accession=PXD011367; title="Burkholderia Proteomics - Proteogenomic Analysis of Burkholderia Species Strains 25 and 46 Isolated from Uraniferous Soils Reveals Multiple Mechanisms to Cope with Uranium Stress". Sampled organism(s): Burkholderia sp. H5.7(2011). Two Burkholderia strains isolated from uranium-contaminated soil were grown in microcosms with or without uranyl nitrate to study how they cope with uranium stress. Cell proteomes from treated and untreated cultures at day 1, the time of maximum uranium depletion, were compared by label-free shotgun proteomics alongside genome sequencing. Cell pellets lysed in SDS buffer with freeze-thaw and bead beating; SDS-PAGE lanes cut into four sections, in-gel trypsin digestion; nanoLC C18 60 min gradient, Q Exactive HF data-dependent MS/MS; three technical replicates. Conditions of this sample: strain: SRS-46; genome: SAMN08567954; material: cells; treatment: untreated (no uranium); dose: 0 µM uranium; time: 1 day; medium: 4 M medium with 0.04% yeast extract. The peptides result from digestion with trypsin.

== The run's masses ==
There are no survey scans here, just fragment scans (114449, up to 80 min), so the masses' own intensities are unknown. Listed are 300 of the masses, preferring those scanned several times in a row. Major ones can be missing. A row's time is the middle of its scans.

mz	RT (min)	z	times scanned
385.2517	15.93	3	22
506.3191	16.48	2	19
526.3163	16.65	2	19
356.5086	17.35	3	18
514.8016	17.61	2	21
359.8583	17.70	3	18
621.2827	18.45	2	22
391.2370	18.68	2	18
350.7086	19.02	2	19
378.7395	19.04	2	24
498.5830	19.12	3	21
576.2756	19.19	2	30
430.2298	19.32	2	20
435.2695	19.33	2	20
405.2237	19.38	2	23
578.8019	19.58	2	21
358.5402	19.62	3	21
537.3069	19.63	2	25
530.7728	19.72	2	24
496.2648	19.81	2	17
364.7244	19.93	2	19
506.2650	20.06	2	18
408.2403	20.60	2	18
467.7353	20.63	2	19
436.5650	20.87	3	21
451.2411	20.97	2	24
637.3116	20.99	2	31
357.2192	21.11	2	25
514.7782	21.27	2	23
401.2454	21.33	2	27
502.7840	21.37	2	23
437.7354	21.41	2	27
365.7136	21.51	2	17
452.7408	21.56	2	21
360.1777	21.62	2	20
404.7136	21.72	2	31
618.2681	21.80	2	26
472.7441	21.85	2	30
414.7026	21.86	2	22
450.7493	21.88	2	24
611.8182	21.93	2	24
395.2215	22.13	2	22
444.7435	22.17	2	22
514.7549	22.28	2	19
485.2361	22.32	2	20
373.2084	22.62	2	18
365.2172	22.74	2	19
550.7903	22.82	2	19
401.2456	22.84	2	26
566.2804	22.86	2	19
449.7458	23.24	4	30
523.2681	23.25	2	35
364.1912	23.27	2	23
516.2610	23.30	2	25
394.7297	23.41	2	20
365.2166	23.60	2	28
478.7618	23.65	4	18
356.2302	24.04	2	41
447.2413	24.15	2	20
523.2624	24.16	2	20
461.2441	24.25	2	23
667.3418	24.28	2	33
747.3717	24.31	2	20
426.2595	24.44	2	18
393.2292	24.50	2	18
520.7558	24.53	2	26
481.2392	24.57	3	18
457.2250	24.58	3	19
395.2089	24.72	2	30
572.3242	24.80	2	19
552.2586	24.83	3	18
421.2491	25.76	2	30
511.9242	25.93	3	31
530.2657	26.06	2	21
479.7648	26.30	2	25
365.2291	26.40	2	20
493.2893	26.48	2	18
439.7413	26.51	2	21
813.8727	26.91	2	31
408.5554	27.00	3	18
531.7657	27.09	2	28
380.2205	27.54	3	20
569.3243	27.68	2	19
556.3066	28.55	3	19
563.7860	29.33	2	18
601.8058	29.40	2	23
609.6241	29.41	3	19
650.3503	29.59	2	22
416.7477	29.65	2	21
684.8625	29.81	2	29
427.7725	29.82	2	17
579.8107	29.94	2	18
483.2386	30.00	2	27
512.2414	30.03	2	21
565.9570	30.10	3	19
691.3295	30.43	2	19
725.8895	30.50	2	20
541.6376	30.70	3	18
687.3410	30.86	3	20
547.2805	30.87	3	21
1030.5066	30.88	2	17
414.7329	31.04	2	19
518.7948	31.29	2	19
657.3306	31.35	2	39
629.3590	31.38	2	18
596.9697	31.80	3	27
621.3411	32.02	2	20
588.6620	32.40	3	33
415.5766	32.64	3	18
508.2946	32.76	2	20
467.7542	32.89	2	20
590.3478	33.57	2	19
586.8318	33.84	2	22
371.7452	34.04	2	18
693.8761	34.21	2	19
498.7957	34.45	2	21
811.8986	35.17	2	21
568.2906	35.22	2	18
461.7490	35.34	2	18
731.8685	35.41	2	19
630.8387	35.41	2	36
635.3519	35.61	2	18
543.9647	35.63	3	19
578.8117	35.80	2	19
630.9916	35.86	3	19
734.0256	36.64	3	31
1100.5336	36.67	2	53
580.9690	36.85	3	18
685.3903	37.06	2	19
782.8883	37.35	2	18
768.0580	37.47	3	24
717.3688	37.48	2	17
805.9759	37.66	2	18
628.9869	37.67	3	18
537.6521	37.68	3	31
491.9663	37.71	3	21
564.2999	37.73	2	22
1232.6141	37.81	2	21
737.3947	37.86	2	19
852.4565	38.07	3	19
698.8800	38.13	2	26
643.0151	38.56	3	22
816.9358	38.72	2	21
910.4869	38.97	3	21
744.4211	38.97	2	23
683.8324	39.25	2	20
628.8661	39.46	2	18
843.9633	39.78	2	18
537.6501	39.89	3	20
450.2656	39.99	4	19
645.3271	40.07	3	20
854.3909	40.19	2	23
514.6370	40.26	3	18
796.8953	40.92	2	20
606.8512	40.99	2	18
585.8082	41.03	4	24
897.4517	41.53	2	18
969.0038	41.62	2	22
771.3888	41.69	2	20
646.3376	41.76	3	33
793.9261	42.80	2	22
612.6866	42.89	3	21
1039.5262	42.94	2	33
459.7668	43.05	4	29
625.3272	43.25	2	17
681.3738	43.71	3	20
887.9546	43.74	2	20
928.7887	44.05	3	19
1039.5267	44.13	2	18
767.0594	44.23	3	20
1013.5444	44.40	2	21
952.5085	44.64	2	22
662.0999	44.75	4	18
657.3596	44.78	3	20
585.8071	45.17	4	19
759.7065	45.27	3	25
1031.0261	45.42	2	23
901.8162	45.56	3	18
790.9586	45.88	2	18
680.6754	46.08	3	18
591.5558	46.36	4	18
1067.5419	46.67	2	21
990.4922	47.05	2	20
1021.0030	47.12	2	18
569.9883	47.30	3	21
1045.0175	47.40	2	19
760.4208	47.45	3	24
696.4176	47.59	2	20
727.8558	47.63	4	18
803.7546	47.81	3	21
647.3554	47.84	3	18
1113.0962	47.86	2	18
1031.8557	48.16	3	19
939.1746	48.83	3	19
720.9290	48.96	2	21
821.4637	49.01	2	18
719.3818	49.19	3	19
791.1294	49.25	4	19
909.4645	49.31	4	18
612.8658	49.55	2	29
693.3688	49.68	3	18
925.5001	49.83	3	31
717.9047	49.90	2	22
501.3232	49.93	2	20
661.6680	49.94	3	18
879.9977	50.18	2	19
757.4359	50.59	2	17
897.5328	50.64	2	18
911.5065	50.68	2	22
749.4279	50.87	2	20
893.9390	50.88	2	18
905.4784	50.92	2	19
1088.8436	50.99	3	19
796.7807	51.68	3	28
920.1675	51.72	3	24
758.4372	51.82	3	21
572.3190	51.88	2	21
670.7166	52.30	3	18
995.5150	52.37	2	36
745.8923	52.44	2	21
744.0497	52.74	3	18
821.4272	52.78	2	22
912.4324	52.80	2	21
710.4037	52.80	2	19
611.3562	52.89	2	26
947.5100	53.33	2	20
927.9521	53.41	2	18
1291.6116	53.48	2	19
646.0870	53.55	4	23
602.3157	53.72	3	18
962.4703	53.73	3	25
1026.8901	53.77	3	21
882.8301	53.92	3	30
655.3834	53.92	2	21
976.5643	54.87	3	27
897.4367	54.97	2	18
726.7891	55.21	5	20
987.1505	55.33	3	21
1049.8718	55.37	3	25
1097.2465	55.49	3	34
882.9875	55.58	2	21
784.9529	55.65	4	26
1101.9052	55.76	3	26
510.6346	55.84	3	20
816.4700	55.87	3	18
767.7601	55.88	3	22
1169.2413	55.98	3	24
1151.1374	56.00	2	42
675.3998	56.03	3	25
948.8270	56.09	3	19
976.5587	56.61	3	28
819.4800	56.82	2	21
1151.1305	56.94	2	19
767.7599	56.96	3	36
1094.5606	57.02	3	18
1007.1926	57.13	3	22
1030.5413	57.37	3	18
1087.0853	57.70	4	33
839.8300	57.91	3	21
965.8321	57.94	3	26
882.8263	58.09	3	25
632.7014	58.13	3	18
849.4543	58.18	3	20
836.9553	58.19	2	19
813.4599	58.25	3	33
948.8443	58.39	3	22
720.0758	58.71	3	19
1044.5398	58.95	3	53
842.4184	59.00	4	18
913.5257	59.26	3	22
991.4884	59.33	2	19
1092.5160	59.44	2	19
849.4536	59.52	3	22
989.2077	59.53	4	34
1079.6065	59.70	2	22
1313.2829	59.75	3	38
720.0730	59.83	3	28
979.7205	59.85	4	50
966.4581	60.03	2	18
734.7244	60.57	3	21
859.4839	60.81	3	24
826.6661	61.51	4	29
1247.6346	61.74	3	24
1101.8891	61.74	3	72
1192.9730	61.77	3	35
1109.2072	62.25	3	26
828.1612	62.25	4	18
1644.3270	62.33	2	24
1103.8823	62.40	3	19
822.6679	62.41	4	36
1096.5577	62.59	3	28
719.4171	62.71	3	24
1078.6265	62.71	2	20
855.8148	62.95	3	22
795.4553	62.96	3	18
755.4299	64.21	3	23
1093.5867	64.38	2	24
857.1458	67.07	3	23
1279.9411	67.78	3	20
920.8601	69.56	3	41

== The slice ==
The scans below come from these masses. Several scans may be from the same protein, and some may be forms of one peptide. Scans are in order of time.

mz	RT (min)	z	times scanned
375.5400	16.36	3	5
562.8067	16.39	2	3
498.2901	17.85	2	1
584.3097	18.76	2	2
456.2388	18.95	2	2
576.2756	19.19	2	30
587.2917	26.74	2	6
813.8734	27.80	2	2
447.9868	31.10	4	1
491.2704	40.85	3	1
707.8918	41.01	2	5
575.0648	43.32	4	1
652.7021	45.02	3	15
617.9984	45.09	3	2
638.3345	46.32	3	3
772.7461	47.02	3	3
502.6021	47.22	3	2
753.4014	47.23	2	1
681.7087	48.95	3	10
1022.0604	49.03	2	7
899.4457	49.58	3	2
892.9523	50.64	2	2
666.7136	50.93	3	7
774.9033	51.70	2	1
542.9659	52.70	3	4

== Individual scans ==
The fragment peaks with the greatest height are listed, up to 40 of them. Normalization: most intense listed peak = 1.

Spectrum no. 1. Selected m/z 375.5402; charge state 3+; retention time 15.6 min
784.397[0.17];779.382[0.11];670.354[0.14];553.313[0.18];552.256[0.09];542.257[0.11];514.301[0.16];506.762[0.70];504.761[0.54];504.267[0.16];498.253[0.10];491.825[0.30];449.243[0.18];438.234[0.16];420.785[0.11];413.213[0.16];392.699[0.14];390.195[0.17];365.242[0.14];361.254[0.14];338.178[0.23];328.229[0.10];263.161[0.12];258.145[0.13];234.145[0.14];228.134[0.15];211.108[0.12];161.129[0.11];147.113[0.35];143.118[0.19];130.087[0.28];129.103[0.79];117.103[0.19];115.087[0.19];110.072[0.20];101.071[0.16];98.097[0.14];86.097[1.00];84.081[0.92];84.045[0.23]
Peak identities:
imm(L/I) 86.097
imm(K-NH3) 84.081
y(1)-H2O 129.103
y(8)-NH3^2 504.761
y(1) 147.113
y(1)-NH3 130.087
imm(E-H2O) 84.045
imm(H) 110.072
y(7)^2 449.243
y(6) 784.397
y(3) 413.213
y(8)-H2O^2 504.267
b(4)-NH3 438.234
imm(Q) 101.071
b(2) 228.134
y(6)^2 392.699
y(5) 670.354
y(2)-H2O 258.145
b(2)-NH3 211.108
y(4) 542.257
Candidate sequences: {"VQLNKEHEK": "99%"}
Protein: Acetyltransferase component of pyruvate dehydrogenase complex (WJ35_01410, A0A1B4L9M3, Burkholderia ubonensis)

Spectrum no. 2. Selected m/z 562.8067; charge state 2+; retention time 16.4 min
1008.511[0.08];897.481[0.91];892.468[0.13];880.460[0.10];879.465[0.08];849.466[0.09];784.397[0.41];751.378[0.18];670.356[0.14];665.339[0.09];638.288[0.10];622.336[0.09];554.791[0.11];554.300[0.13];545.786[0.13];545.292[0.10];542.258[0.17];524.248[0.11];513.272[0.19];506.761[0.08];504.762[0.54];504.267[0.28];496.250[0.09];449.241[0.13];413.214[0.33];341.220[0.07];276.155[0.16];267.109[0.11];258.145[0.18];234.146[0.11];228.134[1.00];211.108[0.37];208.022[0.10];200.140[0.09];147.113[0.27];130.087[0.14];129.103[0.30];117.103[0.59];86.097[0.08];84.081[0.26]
The same neutral mass as scan 1, in a different charge state. Recurring here: that scan's b(2), y(1), y(3), y(4), y(5), y(6) and y(7)^2.
Peak identities:
b(2) 228.134
y(7) 897.481
y(8)-NH3^2 504.762
y(6) 784.397
b(2)-NH3 211.108
y(3) 413.214
y(1)-H2O 129.103
y(8)-H2O^2 504.267
y(1) 147.113
imm(K-NH3) 84.081
y(8)^2 513.272
y(2)-H2O 258.145
y(4) 542.258
y(2) 276.155
y(1)-NH3 130.087
y(5) 670.356
y(7)^2 449.241
p-NH3^2 554.300
EH internal 267.109
y(4)-H2O 524.248
y(7)-NH3 880.460
b(7) 849.466
a(2) 200.140
imm(L/I) 86.097
y(8)-NH3 1008.511
y(7)-H2O 879.465
b(3) 341.220
Candidate sequences: {"VQLNKEHEK": "99%"}
Protein: Acetyltransferase component of pyruvate dehydrogenase complex (WJ35_01410, A0A1B4L9M3, Burkholderia ubonensis)

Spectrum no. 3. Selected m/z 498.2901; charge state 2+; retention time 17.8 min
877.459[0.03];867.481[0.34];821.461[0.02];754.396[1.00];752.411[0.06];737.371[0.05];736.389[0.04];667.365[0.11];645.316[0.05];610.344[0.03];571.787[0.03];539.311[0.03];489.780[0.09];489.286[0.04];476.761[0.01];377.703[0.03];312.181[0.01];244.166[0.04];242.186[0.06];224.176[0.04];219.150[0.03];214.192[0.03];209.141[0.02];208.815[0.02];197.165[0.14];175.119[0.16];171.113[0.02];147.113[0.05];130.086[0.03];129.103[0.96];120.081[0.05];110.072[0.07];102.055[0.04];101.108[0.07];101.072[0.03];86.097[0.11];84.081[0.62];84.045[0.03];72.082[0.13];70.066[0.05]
Peak identities:
y(7) 754.396
imm(K-NH3) 84.081
y(8) 867.481
y(1) 175.119
y(6) 667.365
imm(L/I) 86.097
p-NH3^2 489.780
imm(H) 110.072
a(1) 101.108
b(2) 242.186
y(7)-NH3 737.371
p-H2O^2 489.286
y(7)-H2O 736.389
b(2)-H2O 224.176
y(7)^2 377.703
a(2) 214.192
y(4) 539.311
y(5) 610.344
b(8) 821.461
y(2) 312.181
Candidate sequences: {"KISGANLHR": "99%"}
Protein: Acetyltransferase component of pyruvate dehydrogenase complex (WJ35_01410, A0A1B4L9M3, Burkholderia ubonensis)

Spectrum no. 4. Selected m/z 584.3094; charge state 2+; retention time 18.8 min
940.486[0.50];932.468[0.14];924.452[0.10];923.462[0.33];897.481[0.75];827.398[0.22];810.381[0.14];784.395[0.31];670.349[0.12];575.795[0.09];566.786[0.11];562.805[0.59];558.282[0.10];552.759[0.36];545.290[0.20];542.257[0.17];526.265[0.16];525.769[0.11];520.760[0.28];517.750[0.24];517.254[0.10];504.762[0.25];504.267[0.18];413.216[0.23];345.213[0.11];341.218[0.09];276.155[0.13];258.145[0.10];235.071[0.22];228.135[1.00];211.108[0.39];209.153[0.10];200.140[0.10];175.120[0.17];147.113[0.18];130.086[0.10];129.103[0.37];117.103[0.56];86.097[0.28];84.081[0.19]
Compared with scan 2, this peptide measures about 43.01 Da heavier. Shared peaks include scan 2's b(2), b(3), y(1), y(2), y(3) and y(4). Moved by the same mass: scan 2's y(6) to 827.398, y(7) to 940.486.
Peak identities:
b(2) 228.135
y(7) 940.486
b(2)-NH3 211.108
y(1)-H2O 129.103
y(7)-NH3 923.462
imm(L/I) 86.097
y(3) 413.216
y(6) 827.398
imm(K-NH3) 84.081
y(1) 147.113
y(4) 542.257
y(8)-NH3^2 526.265
y(6)-NH3 810.381
y(2) 276.155
y(8)-H2O^2 525.769
y(1)-NH3 130.086
y(2)-H2O 258.145
a(2) 200.140
b(3) 341.218
p-NH3^2 575.795
Candidate sequences: {"VQLNK(carb)EHEK": "55%"}
Protein: Acetyltransferase component of pyruvate dehydrogenase complex (WJ35_01410, A0A1B4L9M3, Burkholderia ubonensis), if the peptide is right

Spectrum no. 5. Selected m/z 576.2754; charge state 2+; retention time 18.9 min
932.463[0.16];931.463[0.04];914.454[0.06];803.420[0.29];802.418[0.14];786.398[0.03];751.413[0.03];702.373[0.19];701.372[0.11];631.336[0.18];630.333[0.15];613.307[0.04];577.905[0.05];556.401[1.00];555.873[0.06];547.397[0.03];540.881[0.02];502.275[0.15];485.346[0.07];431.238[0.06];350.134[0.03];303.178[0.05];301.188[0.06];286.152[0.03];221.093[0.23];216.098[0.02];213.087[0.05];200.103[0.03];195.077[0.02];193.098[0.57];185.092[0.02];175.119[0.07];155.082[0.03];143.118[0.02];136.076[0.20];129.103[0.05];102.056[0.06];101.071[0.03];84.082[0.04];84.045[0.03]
Peak identities:
a(2) 193.098
b(2) 221.093
imm(Y) 136.076
y(4) 631.336
y(6) 802.418
y(1) 175.119
imm(E) 102.056
y(7) 931.463
imm(E-H2O) 84.045
b(3) 350.134
Candidate sequences: {"YGEGNWRNR": "35%"}
Protein: LysR family transcriptional regulator (VL15_27680, A0A0J5WKK5, Burkholderia cepacia), if the peptide is right

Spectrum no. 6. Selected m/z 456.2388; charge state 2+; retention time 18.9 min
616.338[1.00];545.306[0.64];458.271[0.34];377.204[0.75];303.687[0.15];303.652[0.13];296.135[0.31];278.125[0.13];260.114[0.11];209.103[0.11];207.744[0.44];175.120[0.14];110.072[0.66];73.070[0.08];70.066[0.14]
Peak identities:
y(6) 616.338
y(7)^2 377.204
imm(H) 110.072
y(5) 545.306
y(4) 458.271
b(3) 296.135
y(1) 175.120
imm(P) 70.066
b(3)-H2O 278.125
HA internal 209.103
Candidate sequences: {"ASHASPSVR": "98%"}
Protein: Acetyltransferase component of pyruvate dehydrogenase complex (WJ35_01410, A0A1B4L9M3, Burkholderia ubonensis)

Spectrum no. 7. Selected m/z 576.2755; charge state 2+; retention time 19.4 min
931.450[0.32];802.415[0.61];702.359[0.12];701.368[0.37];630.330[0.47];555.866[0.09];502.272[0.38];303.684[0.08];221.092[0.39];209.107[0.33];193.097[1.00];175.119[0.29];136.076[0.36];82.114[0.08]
Peak identities:
a(2) 193.097
y(6) 802.415
b(2) 221.092
imm(Y) 136.076
y(7) 931.450
y(1) 175.119
Candidate sequences: {"YGEGNWRNR": "60%"}
Protein: LysR family transcriptional regulator (VL15_27680, A0A0J5WKK5, Burkholderia cepacia), if the peptide is right

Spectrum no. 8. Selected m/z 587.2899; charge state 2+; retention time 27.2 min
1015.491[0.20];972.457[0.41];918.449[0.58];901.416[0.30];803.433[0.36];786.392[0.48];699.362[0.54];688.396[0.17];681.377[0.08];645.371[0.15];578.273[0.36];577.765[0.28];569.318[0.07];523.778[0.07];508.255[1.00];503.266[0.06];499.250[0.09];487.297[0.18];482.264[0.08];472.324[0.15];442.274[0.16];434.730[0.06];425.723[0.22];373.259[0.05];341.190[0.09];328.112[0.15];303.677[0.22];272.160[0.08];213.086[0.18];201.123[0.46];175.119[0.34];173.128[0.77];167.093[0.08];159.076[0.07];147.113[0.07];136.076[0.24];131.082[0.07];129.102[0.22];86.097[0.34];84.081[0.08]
Peak identities:
a(2) 173.128
y(6) 699.362
y(7) 786.392
b(2) 201.123
y(9) 972.457
p-NH3^2 578.273
imm(L/I) 86.097
y(1) 175.119
y(8) 901.416
y(4) 442.274
b(3) 272.160
Candidate sequences: {"SLADSPC(cam)PVAR as its M+1 isotope": "99%"}
Protein: Transcriptional regulator (WI38_04405, A0A102LLP1, Burkholderia ubonensis)

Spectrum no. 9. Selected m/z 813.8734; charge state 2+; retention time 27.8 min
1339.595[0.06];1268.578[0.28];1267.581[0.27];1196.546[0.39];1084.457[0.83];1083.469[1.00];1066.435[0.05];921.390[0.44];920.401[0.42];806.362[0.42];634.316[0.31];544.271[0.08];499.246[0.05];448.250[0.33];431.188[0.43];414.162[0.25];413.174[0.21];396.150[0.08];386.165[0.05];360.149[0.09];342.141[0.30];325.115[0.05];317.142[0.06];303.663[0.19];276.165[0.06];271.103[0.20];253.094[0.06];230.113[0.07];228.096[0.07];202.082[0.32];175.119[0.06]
Peak identities: none made
Candidate sequences: unidentified

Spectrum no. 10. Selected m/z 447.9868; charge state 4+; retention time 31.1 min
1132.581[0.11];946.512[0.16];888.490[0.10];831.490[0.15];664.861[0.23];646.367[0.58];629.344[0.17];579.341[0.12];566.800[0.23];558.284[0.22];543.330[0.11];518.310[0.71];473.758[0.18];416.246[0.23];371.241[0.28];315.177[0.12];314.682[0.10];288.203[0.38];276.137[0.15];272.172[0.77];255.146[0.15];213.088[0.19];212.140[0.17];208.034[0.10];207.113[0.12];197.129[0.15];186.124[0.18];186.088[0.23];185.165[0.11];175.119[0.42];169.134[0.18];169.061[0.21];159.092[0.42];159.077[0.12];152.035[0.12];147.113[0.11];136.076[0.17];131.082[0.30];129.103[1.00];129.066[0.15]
Peak identities:
y(2) 272.172
y(4) 518.310
y(5) 646.367
imm(W) 159.092
y(1) 175.119
y(3) 371.241
y(9)^2 566.800
y(11)^2 664.861
y(7)^2 416.246
b(2) 186.088
y(9)-NH3^2 558.284
b(2)-NH3 169.061
y(3)^2 186.124
y(8)^2 473.758
PV-CO internal 169.134
y(5)-NH3 629.344
y(8) 946.512
PV internal 197.129
y(2)-NH3 255.146
y(7) 831.490
M(ox)K internal 276.137
y(5)-NH3^2 315.177
Candidate sequences: {"GQM(ox)KPVWDGKQFVPR": "99%"}
Protein: Acetyltransferase component of pyruvate dehydrogenase complex (WJ35_01410, A0A1B4L9M3, Burkholderia ubonensis)

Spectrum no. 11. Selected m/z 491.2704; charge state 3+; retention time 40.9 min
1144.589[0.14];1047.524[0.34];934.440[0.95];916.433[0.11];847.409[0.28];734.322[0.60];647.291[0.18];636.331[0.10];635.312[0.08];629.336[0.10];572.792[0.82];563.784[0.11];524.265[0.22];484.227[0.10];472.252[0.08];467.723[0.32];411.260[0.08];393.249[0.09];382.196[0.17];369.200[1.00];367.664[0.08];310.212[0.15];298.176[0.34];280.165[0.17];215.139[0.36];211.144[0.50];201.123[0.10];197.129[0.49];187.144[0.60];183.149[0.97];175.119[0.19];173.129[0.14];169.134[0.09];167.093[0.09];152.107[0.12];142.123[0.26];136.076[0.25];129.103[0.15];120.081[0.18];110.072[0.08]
Peak identities:
y(2) 369.200
LP-CO internal 183.149
y(7) 934.440
y(9)^2 572.792
y(5) 734.322
a(2) 187.144
LP internal 211.144
b(2)-H2O 197.129
b(2) 215.139
y(8) 1047.524
PLS internal 298.176
y(7)^2 467.723
y(6) 847.409
imm(Y) 136.076
y(8)^2 524.265
y(1) 175.119
y(4) 647.291
PLS-H2O internal 280.165
y(9)^3 382.196
b(3)-H2O 310.212
LS-CO internal 173.129
y(9)-H2O^2 563.784
y(7)-H2O 916.433
y(3) 484.227
LS internal 201.123
y(10)^2 629.336
LPLS internal 411.260
imm(H) 110.072
y(5)^2 367.664
Candidate sequences: {"LTLPLSLSYDH(cam)R": "90%"}
Protein: Acetyltransferase component of pyruvate dehydrogenase complex (WJ35_01410, A0A1B4L9M3, Burkholderia ubonensis)

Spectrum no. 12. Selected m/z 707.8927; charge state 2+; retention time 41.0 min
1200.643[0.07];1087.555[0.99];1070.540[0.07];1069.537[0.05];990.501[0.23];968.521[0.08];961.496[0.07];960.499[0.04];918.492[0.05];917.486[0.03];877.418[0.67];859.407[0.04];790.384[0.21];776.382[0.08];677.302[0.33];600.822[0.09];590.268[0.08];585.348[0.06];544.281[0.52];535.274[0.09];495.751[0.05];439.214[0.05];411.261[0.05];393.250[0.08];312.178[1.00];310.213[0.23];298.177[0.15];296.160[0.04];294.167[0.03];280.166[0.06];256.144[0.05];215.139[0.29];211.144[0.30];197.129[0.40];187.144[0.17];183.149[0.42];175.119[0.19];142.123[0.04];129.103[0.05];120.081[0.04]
Relative to scan 11, the neutral mass is about 57.02 Da lighter. Shared peaks include that scan's b(2) and y(1). Moved by the same mass: scan 11's y(2) to 312.178, y(4) to 590.268, y(5) to 677.302, y(6) to 790.384, y(7) to 877.418.
Peak identities:
y(2) 312.178
y(9) 1087.555
y(7) 877.418
y(9)^2 544.281
LP-CO internal 183.149
b(2)-H2O 197.129
y(5) 677.302
LP internal 211.144
b(2) 215.139
y(8) 990.501
b(3)-H2O 310.213
y(6) 790.384
y(1) 175.119
a(2) 187.144
PLS internal 298.177
y(9)-H2O^2 535.274
y(10)^2 600.822
y(4) 590.268
y(10) 1200.643
PLS-H2O internal 280.166
y(7)^2 439.214
y(9)-H2O 1069.537
LPLS internal 411.261
y(8)^2 495.751
y(7)-H2O 859.407
y(2)-H2O 294.167
Candidate sequences: {"LTLPLSLSYDHR": "99%"}
Protein: Acetyltransferase component of pyruvate dehydrogenase complex (WJ35_01410, A0A1B4L9M3, Burkholderia ubonensis)

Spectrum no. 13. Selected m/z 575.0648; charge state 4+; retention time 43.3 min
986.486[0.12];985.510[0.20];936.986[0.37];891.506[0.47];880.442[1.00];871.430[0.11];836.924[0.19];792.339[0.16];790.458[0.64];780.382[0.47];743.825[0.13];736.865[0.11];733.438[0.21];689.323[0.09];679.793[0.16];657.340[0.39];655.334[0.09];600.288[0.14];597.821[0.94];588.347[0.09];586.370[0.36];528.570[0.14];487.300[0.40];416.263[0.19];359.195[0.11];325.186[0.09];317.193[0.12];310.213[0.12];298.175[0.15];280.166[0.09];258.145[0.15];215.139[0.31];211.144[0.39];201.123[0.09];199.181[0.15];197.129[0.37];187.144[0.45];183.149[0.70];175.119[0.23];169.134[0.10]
Relative to scan 11, the neutral mass is about 825.44 Da heavier. Shared peaks include that scan's b(2) and y(1). Shifted by that mass, divided by the ion's charge: scan 11's y(5)^2 to 780.382 (y(14)^2 here), y(7)^2 to 880.442 (y(16)^2 here), y(8)^2 to 936.986 (y(17)^2 here), y(9)^2 to 985.510 (y(18)^2 here), y(9)^3 to 657.340 (y(18)^3 here).
Peak identities:
y(16)^2 880.442
y(11)^2 597.821
LP-CO internal 183.149
y(14)^2 780.382
a(2) 187.144
y(18)^3 657.340
LP internal 211.144
y(17)^2 936.986
b(2)-H2O 197.129
b(2) 215.139
y(1) 175.119
y(18)^2 985.510
y(15)^2 836.924
PLS internal 298.175
b(3)-H2O 310.213
y(3) 317.193
y(13)^2 736.865
y(16)-H2O^2 871.430
y(7) 689.323
PLS-H2O internal 280.166
y(12)^2 655.334
LS internal 201.123
Candidate sequences: {"LTLPLSLSYDHRVIDGAEAAR": "99%"}
Protein: Acetyltransferase component of pyruvate dehydrogenase complex (WJ35_01410, A0A1B4L9M3, Burkholderia ubonensis)
Likely co-fragmented peptide: SGLTGFVAGLAR, charge 2, m/z 574.83; its peaks: b(3) 258.145, b(4) 359.195, y(4) 416.263, y(5) 487.300, y(6) 586.370, y(7) 733.438, y(8) 790.458, y(9) 891.506

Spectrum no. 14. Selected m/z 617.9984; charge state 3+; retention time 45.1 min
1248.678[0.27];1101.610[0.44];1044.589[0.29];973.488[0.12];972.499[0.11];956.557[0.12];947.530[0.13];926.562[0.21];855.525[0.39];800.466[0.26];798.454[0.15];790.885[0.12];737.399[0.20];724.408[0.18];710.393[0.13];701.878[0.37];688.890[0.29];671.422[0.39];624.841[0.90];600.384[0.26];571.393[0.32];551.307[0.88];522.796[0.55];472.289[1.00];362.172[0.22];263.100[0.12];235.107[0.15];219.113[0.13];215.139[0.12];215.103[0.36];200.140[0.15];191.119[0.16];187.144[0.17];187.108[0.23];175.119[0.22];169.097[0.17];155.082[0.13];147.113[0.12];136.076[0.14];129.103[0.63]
Peak identities:
y(4) 472.289
y(11)^2 624.841
y(10)^2 551.307
y(9)^2 522.796
y(10) 1101.610
y(6) 671.422
y(12)-NH3^2 701.878
b(2) 215.103
y(9) 1044.589
y(11) 1248.678
y(7) 800.466
y(5) 600.384
a(2) 187.108
b(3) 362.172
y(1) 175.119
y(13)-NH3^2 737.399
FA-CO internal 191.119
AK internal 200.140
y(12)^2 710.393
y(8) 947.530
GP internal 155.082
FA internal 219.113
Candidate sequences: {"VDFAK(carb)FGPFEAKPLSR": "85%"}
Protein: Acetyltransferase component of pyruvate dehydrogenase complex (WJ35_01410, A0A1B4L9M3, Burkholderia ubonensis)

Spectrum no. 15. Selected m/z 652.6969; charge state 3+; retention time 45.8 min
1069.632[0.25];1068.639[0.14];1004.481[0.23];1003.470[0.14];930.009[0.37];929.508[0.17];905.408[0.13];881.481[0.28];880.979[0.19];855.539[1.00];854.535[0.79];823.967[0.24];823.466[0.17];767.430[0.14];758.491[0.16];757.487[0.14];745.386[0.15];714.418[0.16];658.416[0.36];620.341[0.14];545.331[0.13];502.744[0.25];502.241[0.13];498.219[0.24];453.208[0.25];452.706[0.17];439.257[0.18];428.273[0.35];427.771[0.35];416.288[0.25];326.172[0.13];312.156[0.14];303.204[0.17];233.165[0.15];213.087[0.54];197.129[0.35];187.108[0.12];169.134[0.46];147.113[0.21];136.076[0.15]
Peak identities:
y(8) 854.535
a(2) 169.134
y(6) 658.416
y(8)^2 isotope 428.273
y(8)^2 427.771
b(2) 197.129
y(4) 416.288
PDIGD internal 498.219
y(1) 147.113
PVIE internal 439.257
y(3) 303.204
imm(Y) 136.076
b(9) 1003.470
y(7) 757.487
b(3) 312.156
y(10) 1068.639
y(5) 545.331
PDI internal 326.172
b(9)^2 502.241
Candidate sequences: {"VPDIGDYKDVPVIEIGVK": "99%"}
Protein: Acetyltransferase component of pyruvate dehydrogenase complex (WJ35_01410, A0A1B4L9M3, Burkholderia ubonensis)

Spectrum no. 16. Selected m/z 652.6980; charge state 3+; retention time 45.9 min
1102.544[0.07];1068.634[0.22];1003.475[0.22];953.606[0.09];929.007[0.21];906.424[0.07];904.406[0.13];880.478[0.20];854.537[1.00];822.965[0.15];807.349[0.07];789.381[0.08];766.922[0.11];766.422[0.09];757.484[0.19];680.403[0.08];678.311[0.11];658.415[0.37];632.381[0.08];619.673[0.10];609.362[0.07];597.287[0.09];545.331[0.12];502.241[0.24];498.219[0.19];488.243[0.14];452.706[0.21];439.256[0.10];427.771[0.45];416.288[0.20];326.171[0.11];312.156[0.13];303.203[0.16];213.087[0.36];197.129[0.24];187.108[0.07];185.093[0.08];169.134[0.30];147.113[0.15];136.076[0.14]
Same precursor as scan 15 and at about the same time. Shared peaks include that scan's y(3), y(4), y(5), y(6), y(7), y(8), y(8)^2 and y(10).
Peak identities:
y(8) 854.537
y(8)^2 427.771
y(6) 658.415
PD internal 213.087
a(2) 169.134
b(2) 197.129
b(9)^2 502.241
y(10) 1068.634
b(9) 1003.475
y(17)^2 929.007
y(16)^2 880.478
y(4) 416.288
y(7) 757.484
PDIGD internal 498.219
y(3) 303.203
y(15)^2 822.965
y(1) 147.113
imm(Y) 136.076
b(3) 312.156
y(5) 545.331
y(14)^2 isotope 766.922
PDI internal 326.171
y(17)^3 619.673
PVIE internal 439.256
y(9) 953.606
y(14)^2 766.422
b(6) 597.287
PD-CO internal 185.093
y(12)^2 680.403
PVIEIG internal 609.362
b(10) 1102.544
Candidate sequences: {"VPDIGDYKDVPVIEIGVK": "99%"}
Protein: Acetyltransferase component of pyruvate dehydrogenase complex (WJ35_01410, A0A1B4L9M3, Burkholderia ubonensis)

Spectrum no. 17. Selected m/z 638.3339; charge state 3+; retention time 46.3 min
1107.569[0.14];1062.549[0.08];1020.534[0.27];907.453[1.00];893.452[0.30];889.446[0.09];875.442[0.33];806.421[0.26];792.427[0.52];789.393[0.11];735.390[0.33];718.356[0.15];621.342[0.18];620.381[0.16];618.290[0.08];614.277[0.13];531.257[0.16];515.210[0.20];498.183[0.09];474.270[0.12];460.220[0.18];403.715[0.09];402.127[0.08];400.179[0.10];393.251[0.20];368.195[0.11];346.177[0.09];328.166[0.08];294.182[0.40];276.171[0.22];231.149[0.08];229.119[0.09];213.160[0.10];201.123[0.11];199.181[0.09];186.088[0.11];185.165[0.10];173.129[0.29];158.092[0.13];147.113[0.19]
Peak identities:
y(8) 907.453
y(7) 792.427
y(2) 294.182
b(8)-H2O 875.442
b(6) 735.390
b(8) 893.452
SL-CO internal 173.129
y(9) 1020.534
b(7) 806.421
b(2) 276.171
y(3) 393.251
y(1) 147.113
b(5) 621.342
PTFN internal 460.220
PTFNA internal 531.257
y(5) 620.381
b(6)-NH3 718.356
y(10) 1107.569
NA-CO internal 158.092
b(4) 474.270
b(7)-NH3 789.393
SL internal 201.123
b(6)^2 368.195
NA internal 186.088
LV-CO internal 185.165
LV internal 213.160
b(7)^2 403.715
FPT internal 346.177
y(8)-H2O 889.446
LD internal 229.119
PTFNAS internal 618.290
FPT-H2O internal 328.166
DGDN internal 402.127
Candidate sequences: {"KFPTFNASLDGDNLVFK": "99%"}
Protein: Acetyltransferase component of pyruvate dehydrogenase complex (WJ35_01410, A0A1B4L9M3, Burkholderia ubonensis)

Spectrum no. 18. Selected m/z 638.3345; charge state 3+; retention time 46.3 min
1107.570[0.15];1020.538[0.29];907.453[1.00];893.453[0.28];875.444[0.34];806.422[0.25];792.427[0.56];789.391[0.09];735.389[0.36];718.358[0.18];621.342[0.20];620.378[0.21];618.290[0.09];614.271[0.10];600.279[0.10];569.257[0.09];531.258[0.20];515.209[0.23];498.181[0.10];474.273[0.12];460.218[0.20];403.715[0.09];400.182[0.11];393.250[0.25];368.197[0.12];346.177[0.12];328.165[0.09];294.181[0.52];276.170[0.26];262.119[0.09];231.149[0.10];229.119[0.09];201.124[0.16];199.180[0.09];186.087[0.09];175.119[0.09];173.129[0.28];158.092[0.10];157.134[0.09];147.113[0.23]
The same precursor as scan 17 and at about the same time. Shared peaks include scan 17's y(1), y(2), y(3), y(5), y(7), y(8), y(9) and y(10).
Peak identities:
y(8) 907.453
y(7) 792.427
y(2) 294.181
b(6) 735.389
b(8)-H2O 875.444
y(9) 1020.538
b(8) 893.453
SL-CO internal 173.129
b(2) 276.170
b(7) 806.422
y(3) 393.250
y(1) 147.113
y(5) 620.378
PTFNA internal 531.258
PTFN internal 460.218
b(5) 621.342
b(6)-NH3 718.358
SL internal 201.124
y(10) 1107.570
b(4) 474.273
FPT internal 346.177
b(6)^2 368.197
GDNL internal 400.182
NA-CO internal 158.092
NA internal 186.087
LD internal 229.119
FPT-H2O internal 328.165
FN internal 262.119
PTFNAS internal 618.290
b(7)^2 403.715
b(7)-NH3 789.391
Candidate sequences: {"KFPTFNASLDGDNLVFK": "99%"}
Protein: Acetyltransferase component of pyruvate dehydrogenase complex (WJ35_01410, A0A1B4L9M3, Burkholderia ubonensis)

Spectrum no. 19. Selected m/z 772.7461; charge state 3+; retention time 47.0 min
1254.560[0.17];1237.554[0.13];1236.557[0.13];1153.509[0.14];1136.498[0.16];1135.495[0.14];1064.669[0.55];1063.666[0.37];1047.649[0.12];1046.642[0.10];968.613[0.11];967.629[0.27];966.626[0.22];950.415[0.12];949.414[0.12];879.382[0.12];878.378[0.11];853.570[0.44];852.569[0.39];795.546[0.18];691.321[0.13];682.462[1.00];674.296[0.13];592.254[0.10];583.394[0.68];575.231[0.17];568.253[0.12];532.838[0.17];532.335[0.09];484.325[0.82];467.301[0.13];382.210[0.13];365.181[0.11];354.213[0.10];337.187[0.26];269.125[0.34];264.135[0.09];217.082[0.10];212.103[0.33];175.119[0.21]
Peak identities:
y(6) 682.462
y(4) 484.325
y(5) 583.394
y(8) 852.569
y(10) 1063.666
PNG internal 269.125
PN internal 212.103
y(1) 175.119
y(7) 795.546
b(4)-NH3 575.231
b(10)-NH3 isotope 1136.498
b(10)-NH3 1135.495
b(5)-NH3 674.296
y(4)-NH3 467.301
b(5) 691.321
PNGL internal 382.210
y(10)-NH3 isotope 1047.649
b(7)-NH3 isotope 879.382
b(8)-NH3 isotope 950.415
b(8)-NH3 949.414
b(7)-NH3 878.378
b(4) 592.254
DT internal 217.082
y(10)-NH3 1046.642
y(10)^2 532.335
a(2) 264.135
Candidate sequences: {"QYYHVGFAADTPNGLVVPVIR": "99%"}
Protein: a variant or close relative of Acetyltransferase component of pyruvate dehydrogenase complex (WJ35_01410, A0A1B4L9M3, Burkholderia ubonensis)

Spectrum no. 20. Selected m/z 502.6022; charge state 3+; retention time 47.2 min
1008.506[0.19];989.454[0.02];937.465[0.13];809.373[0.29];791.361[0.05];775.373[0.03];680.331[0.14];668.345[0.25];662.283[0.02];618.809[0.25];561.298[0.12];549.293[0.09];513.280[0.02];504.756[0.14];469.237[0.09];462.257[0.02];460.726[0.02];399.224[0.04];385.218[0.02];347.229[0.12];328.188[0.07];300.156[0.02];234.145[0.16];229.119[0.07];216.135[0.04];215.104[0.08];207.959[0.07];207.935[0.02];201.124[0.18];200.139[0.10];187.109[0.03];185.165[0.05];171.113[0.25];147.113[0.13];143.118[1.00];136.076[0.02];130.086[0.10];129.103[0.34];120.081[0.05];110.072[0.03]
Peak identities:
a(2) 143.118
y(1)-H2O 129.103
y(7) 809.373
b(2) 171.113
y(11)^2 618.809
y(12)^2 668.345
y(9) 1008.506
LS internal 201.124
y(2) 234.145
y(6) 680.331
y(9)^2 504.756
y(8) 937.465
y(1) 147.113
y(3) 347.229
y(10)^2 561.298
y(1)-NH3 130.086
AK internal 200.139
y(5) 549.293
y(8)^2 469.237
VD internal 215.104
LVD internal 328.188
DI internal 229.119
y(7)-H2O 791.361
VDIA internal 399.224
y(2)-H2O 216.135
VD-CO internal 187.109
y(4) 462.257
y(8)-NH3^2 460.726
DIA internal 300.156
Candidate sequences: {"GLVDIAKEMSDLSK": "99%"}
Protein: a variant or close relative of Acetyltransferase component of pyruvate dehydrogenase complex (WJ35_01410, A0A1B4L9M3, Burkholderia ubonensis)

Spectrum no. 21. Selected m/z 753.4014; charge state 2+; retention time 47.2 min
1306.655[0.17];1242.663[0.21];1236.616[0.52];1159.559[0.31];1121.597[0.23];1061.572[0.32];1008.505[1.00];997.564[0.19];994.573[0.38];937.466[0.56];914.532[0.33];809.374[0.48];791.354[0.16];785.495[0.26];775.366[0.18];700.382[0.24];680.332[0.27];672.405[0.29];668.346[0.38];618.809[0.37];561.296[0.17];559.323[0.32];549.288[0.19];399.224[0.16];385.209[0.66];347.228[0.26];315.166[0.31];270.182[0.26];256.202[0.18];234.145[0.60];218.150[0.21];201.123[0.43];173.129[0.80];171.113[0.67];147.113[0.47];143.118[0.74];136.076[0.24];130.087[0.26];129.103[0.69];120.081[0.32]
Same neutral mass as scan 20, at another charge and at about the same time. The peaks in common include that scan's y(5), y(6), y(7), y(8), y(9), y(10)^2, y(11)^2 and y(12)^2.
Peak identities:
y(9) 1008.505
a(2) 143.118
y(1)-H2O 129.103
b(2) 171.113
b(4) 385.209
y(2) 234.145
y(8) 937.466
y(11) 1236.616
y(7) 809.374
y(1) 147.113
y(12)^2 668.346
y(11)^2 618.809
b(11) 1159.559
y(6) 680.332
y(3) 347.228
b(3) 270.182
y(1)-NH3 130.087
y(10) 1121.597
y(5) 549.288
y(10)^2 561.296
VDIA internal 399.224
y(7)-H2O 791.354
Candidate sequences: {"GLVDIAKEMSDLSK": "99%"}
Protein: a variant or close relative of Acetyltransferase component of pyruvate dehydrogenase complex (WJ35_01410, A0A1B4L9M3, Burkholderia ubonensis)
Likely co-fragmented peptide: TVNMM(ox)ELINNIAK, charge 2, m/z 753.89; its peaks: b(2) 201.123, y(2) 218.150, b(3) 315.166, y(5) 559.323, y(6) 672.405, y(8) 914.532, y(9) 1061.572, y(11) 1306.655

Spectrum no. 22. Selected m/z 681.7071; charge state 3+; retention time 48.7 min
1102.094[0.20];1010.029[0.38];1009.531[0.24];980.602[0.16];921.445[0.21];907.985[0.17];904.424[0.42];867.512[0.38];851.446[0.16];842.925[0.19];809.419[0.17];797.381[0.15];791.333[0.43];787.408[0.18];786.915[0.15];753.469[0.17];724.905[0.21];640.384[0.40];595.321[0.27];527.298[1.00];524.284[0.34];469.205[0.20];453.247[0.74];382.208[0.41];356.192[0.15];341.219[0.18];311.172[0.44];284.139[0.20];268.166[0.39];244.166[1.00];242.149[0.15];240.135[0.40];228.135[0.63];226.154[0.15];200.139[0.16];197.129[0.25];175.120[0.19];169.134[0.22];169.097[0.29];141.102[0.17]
Peak identities:
y(4) 527.298
y(2) 244.166
b(6) 453.247
LN internal 228.135
b(4) 311.172
b(5) 382.208
b(3) 240.135
y(5) 640.384
y(7) 867.512
b(7) 524.284
AP internal 169.097
b(8) 595.321
y(14)^2 724.905
PAGGGE internal 469.205
PW internal 284.139
LNL internal 341.219
y(6) 753.469
AP-CO internal 141.102
LN-CO internal 200.139
y(8) 980.602
y(2)-H2O 226.154
Candidate sequences: {"AAPAAAAAPAGGGELNLLPWPK": "98%"}
Protein: a variant or close relative of Acetyltransferase component of pyruvate dehydrogenase complex (WJ35_01410, A0A1B4L9M3, Burkholderia ubonensis)

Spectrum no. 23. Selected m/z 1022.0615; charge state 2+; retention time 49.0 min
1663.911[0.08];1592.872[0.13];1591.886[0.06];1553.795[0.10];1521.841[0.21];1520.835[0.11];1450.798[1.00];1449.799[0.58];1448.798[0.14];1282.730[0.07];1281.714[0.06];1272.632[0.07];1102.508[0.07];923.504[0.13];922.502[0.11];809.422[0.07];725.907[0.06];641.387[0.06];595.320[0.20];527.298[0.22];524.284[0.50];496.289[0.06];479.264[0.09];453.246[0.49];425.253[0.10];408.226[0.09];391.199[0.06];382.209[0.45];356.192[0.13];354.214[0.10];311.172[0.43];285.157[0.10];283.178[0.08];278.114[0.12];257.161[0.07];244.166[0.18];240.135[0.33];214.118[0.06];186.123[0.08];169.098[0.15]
The same neutral mass as scan 22, in a different charge state and at about the same time. Recurring here: scan 22's b(3), b(4), b(5), b(6), b(7), b(8), y(2) and y(4).
Peak identities:
b(7) 524.284
b(6) 453.246
b(5) 382.209
b(4) 311.172
b(3) 240.135
y(4) 527.298
b(8) 595.320
y(2) 244.166
AP internal 169.098
y(14) 1448.798
AAAA internal 285.157
a(6) 425.253
a(5) 354.214
a(4) 283.178
b(16)-H2O 1272.632
AAA internal 214.118
a(7) 496.289
Candidate sequences: {"AAPAAAAAPAGGGELNLLPWPK": "90%"}
Protein: a variant or close relative of Acetyltransferase component of pyruvate dehydrogenase complex (WJ35_01410, A0A1B4L9M3, Burkholderia ubonensis)

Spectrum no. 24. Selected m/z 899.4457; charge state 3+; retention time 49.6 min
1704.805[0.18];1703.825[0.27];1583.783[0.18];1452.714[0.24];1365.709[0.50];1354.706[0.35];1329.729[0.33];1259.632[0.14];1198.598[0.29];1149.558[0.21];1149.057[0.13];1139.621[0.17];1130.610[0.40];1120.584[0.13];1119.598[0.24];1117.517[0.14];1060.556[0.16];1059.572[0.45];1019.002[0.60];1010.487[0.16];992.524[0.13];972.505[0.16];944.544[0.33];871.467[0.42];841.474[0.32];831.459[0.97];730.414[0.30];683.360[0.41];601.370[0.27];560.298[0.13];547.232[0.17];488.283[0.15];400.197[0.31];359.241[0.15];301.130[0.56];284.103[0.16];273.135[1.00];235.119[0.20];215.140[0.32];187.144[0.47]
Peak identities:
a(2) 273.135
y(7) 831.459
y(18)^2 1019.002
b(2) 301.130
IT-CO internal 187.144
y(9) 1059.572
y(10) 1130.610
y(8) 944.544
IT internal 215.140
b(3) 400.197
y(6) 730.414
y(21)^2 1198.598
y(5) 601.370
y(15) 1703.825
y(20)^2 isotope 1149.558
PH internal 235.119
b(4) 547.232
y(18)-NH3^2 1010.487
b(2)-NH3 284.103
y(3) 359.241
y(4) 488.283
y(11) 1259.632
y(20)^2 1149.057
Candidate sequences: {"NWVM(ox)IPHVTNNDEADITELEALR": "99%"}
Protein: a variant or close relative of Acetyltransferase component of pyruvate dehydrogenase complex (WJ35_01410, A0A1B4L9M3, Burkholderia ubonensis)

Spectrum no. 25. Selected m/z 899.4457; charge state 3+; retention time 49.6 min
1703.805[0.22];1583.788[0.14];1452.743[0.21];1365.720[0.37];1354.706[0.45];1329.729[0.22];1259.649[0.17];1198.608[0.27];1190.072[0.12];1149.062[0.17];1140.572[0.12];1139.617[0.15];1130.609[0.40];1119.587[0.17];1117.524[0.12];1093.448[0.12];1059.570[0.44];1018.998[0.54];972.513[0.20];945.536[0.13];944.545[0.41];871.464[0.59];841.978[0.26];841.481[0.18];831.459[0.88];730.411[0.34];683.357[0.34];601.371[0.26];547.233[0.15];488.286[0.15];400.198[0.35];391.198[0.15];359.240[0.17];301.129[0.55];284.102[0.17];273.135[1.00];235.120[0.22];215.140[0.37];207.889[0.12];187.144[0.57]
Same precursor as scan 24 and at about the same time. The peaks in common include that scan's y(8), y(9), y(10), y(11), y(15), y(18)^2, y(20)^2 and y(21)^2.
Peak identities:
a(2) 273.135
y(7) 831.459
IT-CO internal 187.144
b(2) 301.129
y(18)^2 1018.998
y(9) 1059.570
y(8) 944.545
y(10) 1130.609
IT internal 215.140
b(3) 400.198
y(6) 730.411
y(21)^2 1198.608
y(5) 601.371
y(15) 1703.805
PH internal 235.120
y(3) 359.240
y(20)^2 1149.062
y(11) 1259.649
b(2)-NH3 284.102
y(4) 488.286
b(4) 547.233
y(21)-NH3^2 1190.072
Candidate sequences: {"NWVM(ox)IPHVTNNDEADITELEALR": "99%"}
Protein: a variant or close relative of Acetyltransferase component of pyruvate dehydrogenase complex (WJ35_01410, A0A1B4L9M3, Burkholderia ubonensis)

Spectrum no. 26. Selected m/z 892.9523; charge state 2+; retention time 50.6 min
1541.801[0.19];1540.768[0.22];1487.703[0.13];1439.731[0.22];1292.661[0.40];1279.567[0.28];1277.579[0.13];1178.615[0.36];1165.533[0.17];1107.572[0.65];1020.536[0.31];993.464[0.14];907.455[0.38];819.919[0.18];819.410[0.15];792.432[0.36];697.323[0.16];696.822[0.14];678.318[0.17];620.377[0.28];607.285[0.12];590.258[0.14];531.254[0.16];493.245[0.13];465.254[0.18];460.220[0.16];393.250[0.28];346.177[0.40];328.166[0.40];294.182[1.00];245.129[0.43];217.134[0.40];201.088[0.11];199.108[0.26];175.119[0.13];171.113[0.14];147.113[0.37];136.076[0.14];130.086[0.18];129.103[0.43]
Compared with scan 17, this peptide measures about 128.09 Da lighter. The peaks in common include scan 17's y(1), y(2), y(3), y(5), y(7), y(8), y(9) and y(10). Moved by the same mass: that scan's b(4) to 346.177 (b(3) here), b(5) to 493.245 (b(4) here), b(7) to 678.318 (b(6) here).
Peak identities:
y(2) 294.182
y(10) 1107.572
b(2) 245.129
y(1)-H2O 129.103
a(2) 217.134
y(12) 1292.661
b(3) 346.177
b(3)-H2O 328.166
y(8) 907.455
y(1) 147.113
y(11) 1178.615
y(7) 792.432
y(9) 1020.536
y(3) 393.250
y(5) 620.377
b(12) 1279.567
PT internal 199.108
y(13) 1439.731
y(14) 1540.768
y(1)-NH3 130.086
a(4) 465.254
y(15)^2 isotope 819.919
b(11) 1165.533
b(6) 678.318
PTFN internal 460.220
PTFNA internal 531.254
y(15)^2 819.410
b(5)-NH3 590.258
b(9) 993.464
PT-CO internal 171.113
b(4) 493.245
b(5) 607.285
Candidate sequences: {"FPTFNASLDGDNLVFK": "99%"}
Protein: Acetyltransferase component of pyruvate dehydrogenase complex (WJ35_01410, A0A1B4L9M3, Burkholderia ubonensis)

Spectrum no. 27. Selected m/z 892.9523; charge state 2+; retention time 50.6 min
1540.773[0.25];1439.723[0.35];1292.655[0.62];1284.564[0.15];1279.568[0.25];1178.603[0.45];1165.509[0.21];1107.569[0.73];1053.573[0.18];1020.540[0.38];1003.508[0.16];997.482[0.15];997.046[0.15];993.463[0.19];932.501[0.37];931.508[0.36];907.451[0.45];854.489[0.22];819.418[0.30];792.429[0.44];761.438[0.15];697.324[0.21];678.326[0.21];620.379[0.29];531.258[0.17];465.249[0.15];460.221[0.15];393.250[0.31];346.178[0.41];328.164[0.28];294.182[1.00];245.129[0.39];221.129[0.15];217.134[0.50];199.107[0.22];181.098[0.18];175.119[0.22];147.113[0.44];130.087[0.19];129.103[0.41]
Same precursor as scan 26 and at about the same time. Recurring here: that scan's y(8), y(9), y(10), y(11), y(12), y(13), y(14) and y(15)^2.
Peak identities:
y(2) 294.182
y(10) 1107.569
y(12) 1292.655
a(2) 217.134
y(8) 907.451
y(11) 1178.603
y(7) 792.429
y(1) 147.113
y(1)-H2O 129.103
b(3) 346.178
b(2) 245.129
y(9) 1020.540
y(13) 1439.723
y(3) 393.250
y(15)^2 819.418
y(5) 620.379
b(3)-H2O 328.164
y(14) 1540.773
b(12) 1279.568
PT internal 199.107
b(6) 678.326
b(11) 1165.509
b(9) 993.463
y(1)-NH3 130.087
PT-H2O internal 181.098
PTFNA internal 531.258
y(9)-NH3 1003.508
PTFN internal 460.221
Candidate sequences: {"FPTFNASLDGDNLVFK": "99%"}
Protein: Acetyltransferase component of pyruvate dehydrogenase complex (WJ35_01410, A0A1B4L9M3, Burkholderia ubonensis)

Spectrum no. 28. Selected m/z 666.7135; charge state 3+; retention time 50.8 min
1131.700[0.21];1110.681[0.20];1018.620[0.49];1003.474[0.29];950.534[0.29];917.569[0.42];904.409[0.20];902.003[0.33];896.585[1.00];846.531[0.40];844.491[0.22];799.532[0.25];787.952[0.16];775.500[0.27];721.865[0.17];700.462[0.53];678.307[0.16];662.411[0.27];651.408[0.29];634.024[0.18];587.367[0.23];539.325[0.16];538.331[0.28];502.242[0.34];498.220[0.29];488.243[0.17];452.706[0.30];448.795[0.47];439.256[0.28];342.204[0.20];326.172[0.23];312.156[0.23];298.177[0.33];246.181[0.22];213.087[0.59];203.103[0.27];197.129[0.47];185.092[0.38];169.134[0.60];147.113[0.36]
Peak identities:
y(8) 896.585
a(2) 169.134
PD internal 213.087
y(6) 700.462
b(2) 197.129
y(8)^2 448.795
PD-CO internal 185.092
y(1) 147.113
b(9)^2 502.242
PDIGD internal 498.220
b(9) 1003.474
PVIEVL internal 651.408
PVIE internal 439.256
y(7) 799.532
b(3) 312.156
PDI internal 326.172
y(2) 246.181
VIE internal 342.204
y(10) 1110.681
Candidate sequences: {"VPDIGDYKDVPVIEVLVK": "99%"}
Protein: Acetyltransferase component of pyruvate dehydrogenase complex (WJ35_01410, A0A1B4L9M3, Burkholderia ubonensis)
Likely co-fragmented peptide: TTLTAAITTVLTK, charge 2, m/z 667.40; its peaks: b(2) 203.103, y(6) 662.411, y(8) 846.531, y(9) 917.569, y(10) 1018.620, y(11) 1131.700

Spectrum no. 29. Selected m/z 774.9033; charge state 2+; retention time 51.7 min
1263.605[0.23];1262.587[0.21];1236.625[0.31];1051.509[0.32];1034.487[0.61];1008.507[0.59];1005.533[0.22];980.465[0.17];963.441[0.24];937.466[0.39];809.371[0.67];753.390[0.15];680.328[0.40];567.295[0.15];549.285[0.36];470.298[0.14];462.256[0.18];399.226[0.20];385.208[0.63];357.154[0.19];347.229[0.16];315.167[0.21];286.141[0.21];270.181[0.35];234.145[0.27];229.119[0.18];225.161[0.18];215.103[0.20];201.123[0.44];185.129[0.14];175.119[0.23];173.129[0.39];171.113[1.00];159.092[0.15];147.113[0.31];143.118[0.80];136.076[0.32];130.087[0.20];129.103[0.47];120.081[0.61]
Against scan 21, the neutral mass is about 43.00 Da heavier. Recurring here: that scan's b(3), b(4), y(1), y(2), y(3), y(5), y(6) and y(7). Shifted by that mass: that scan's y(8) to 980.465, y(9) to 1051.509.
Peak identities:
b(2) 171.113
a(2) 143.118
y(7) 809.371
b(4) 385.208
y(9)-NH3 1034.487
y(1)-H2O 129.103
LS internal 201.123
y(6) 680.328
LS-CO internal 173.129
y(5) 549.285
b(3) 270.181
y(9) 1051.509
y(1) 147.113
y(2) 234.145
y(8)-NH3 963.441
y(11)-NH3 1262.587
VDIA internal 399.226
y(1)-NH3 130.087
VD internal 215.103
DI internal 229.119
y(4) 462.256
y(8) 980.465
y(3) 347.229
IA internal 185.129
Candidate sequences: {"GLVDIAK(carb)EMSDLSK": "90%"}
Protein: a variant or close relative of Acetyltransferase component of pyruvate dehydrogenase complex (WJ35_01410, A0A1B4L9M3, Burkholderia ubonensis)

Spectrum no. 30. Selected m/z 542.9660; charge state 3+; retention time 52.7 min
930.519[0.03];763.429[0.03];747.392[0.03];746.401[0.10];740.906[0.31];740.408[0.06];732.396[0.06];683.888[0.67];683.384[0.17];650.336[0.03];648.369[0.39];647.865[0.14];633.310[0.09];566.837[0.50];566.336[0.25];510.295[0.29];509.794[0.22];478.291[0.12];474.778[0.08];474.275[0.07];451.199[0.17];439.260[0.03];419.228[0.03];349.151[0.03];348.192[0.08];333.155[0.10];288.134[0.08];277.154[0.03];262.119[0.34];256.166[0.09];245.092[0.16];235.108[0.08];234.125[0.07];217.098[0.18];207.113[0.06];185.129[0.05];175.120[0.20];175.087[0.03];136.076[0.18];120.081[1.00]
Peak identities:
imm(F) 120.081
b(2) 262.119
y(10)^2 566.336
y(9)^2 509.794
y(1) 175.120
imm(Y) 136.076
y(12)^2 683.384
b(2)-NH3 245.092
y(11)^2 647.865
y(3) 478.291
b(3) 333.155
AYL internal 348.192
AY internal 235.108
a(2) 234.125
AY-CO internal 207.113
y(13)^2 740.408
AL internal 185.129
NAY internal 349.151
YL internal 277.154
Candidate sequences: {"FNAYLGALLADFRR": "95%"}
Protein: Acetyltransferase component of pyruvate dehydrogenase complex (WJ35_01410, A0A1B4L9M3, Burkholderia ubonensis)

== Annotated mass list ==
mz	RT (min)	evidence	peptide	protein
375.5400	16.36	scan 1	VQLNKEHEK	Acetyltransferase component of pyruvate dehydrogenase complex (A0A1B4L9M3)
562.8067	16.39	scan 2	VQLNKEHEK	Acetyltransferase component of pyruvate dehydrogenase complex (A0A1B4L9M3)
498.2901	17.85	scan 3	KISGANLHR	Acetyltransferase component of pyruvate dehydrogenase complex (A0A1B4L9M3)
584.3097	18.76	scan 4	VQLNK(carb)EHEK (uncertain)	Acetyltransferase component of pyruvate dehydrogenase complex (A0A1B4L9M3), if the peptide is right
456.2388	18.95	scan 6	ASHASPSVR	Acetyltransferase component of pyruvate dehydrogenase complex (A0A1B4L9M3)
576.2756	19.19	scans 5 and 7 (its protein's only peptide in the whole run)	YGEGNWRNR (uncertain)	LysR family transcriptional regulator (A0A0J5WKK5), if the peptide is right (rests on one peptide)
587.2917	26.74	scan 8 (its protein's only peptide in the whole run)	SLADSPC(cam)PVAR as its M+1 isotope	Transcriptional regulator (A0A102LLP1) (rests on one peptide)
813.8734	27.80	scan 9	no label	-
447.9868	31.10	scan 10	GQM(ox)KPVWDGKQFVPR	Acetyltransferase component of pyruvate dehydrogenase complex (A0A1B4L9M3)
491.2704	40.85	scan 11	LTLPLSLSYDH(cam)R	Acetyltransferase component of pyruvate dehydrogenase complex (A0A1B4L9M3)
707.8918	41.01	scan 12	LTLPLSLSYDHR	Acetyltransferase component of pyruvate dehydrogenase complex (A0A1B4L9M3)
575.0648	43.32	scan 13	LTLPLSLSYDHRVIDGAEAAR	Acetyltransferase component of pyruvate dehydrogenase complex (A0A1B4L9M3)
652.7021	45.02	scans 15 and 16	VPDIGDYKDVPVIEIGVK	Acetyltransferase component of pyruvate dehydrogenase complex (A0A1B4L9M3)
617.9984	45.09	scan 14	VDFAK(carb)FGPFEAKPLSR	Acetyltransferase component of pyruvate dehydrogenase complex (A0A1B4L9M3)
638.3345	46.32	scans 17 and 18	KFPTFNASLDGDNLVFK	Acetyltransferase component of pyruvate dehydrogenase complex (A0A1B4L9M3)
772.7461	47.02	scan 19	QYYHVGFAADTPNGLVVPVIR	a variant or close relative of Acetyltransferase component of pyruvate dehydrogenase complex (A0A1B4L9M3)
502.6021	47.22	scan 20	GLVDIAKEMSDLSK	a variant or close relative of Acetyltransferase component of pyruvate dehydrogenase complex (A0A1B4L9M3)
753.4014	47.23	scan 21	GLVDIAKEMSDLSK	a variant or close relative of Acetyltransferase component of pyruvate dehydrogenase complex (A0A1B4L9M3)
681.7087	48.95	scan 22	AAPAAAAAPAGGGELNLLPWPK	a variant or close relative of Acetyltransferase component of pyruvate dehydrogenase complex (A0A1B4L9M3)
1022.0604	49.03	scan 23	AAPAAAAAPAGGGELNLLPWPK	a variant or close relative of Acetyltransferase component of pyruvate dehydrogenase complex (A0A1B4L9M3)
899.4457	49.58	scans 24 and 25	NWVM(ox)IPHVTNNDEADITELEALR	a variant or close relative of Acetyltransferase component of pyruvate dehydrogenase complex (A0A1B4L9M3)
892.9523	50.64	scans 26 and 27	FPTFNASLDGDNLVFK	Acetyltransferase component of pyruvate dehydrogenase complex (A0A1B4L9M3)
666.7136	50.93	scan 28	VPDIGDYKDVPVIEVLVK	Acetyltransferase component of pyruvate dehydrogenase complex (A0A1B4L9M3)
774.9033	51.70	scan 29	GLVDIAK(carb)EMSDLSK	a variant or close relative of Acetyltransferase component of pyruvate dehydrogenase complex (A0A1B4L9M3)
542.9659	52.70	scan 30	FNAYLGALLADFRR	Acetyltransferase component of pyruvate dehydrogenase complex (A0A1B4L9M3)

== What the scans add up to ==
- Scans 1, 2, 3, 6, 10, 11, 12, 13, 14, 15, 16, 17, 18, 19, 20, 21, 22, 23, 24, 25, 26, 27, 28, 29 and 30: 16 peptides of Acetyltransferase component of pyruvate dehydrogenase complex (WJ35_01410, A0A1B4L9M3, Burkholderia ubonensis) or of its close relatives. Scan 4 may belong here too.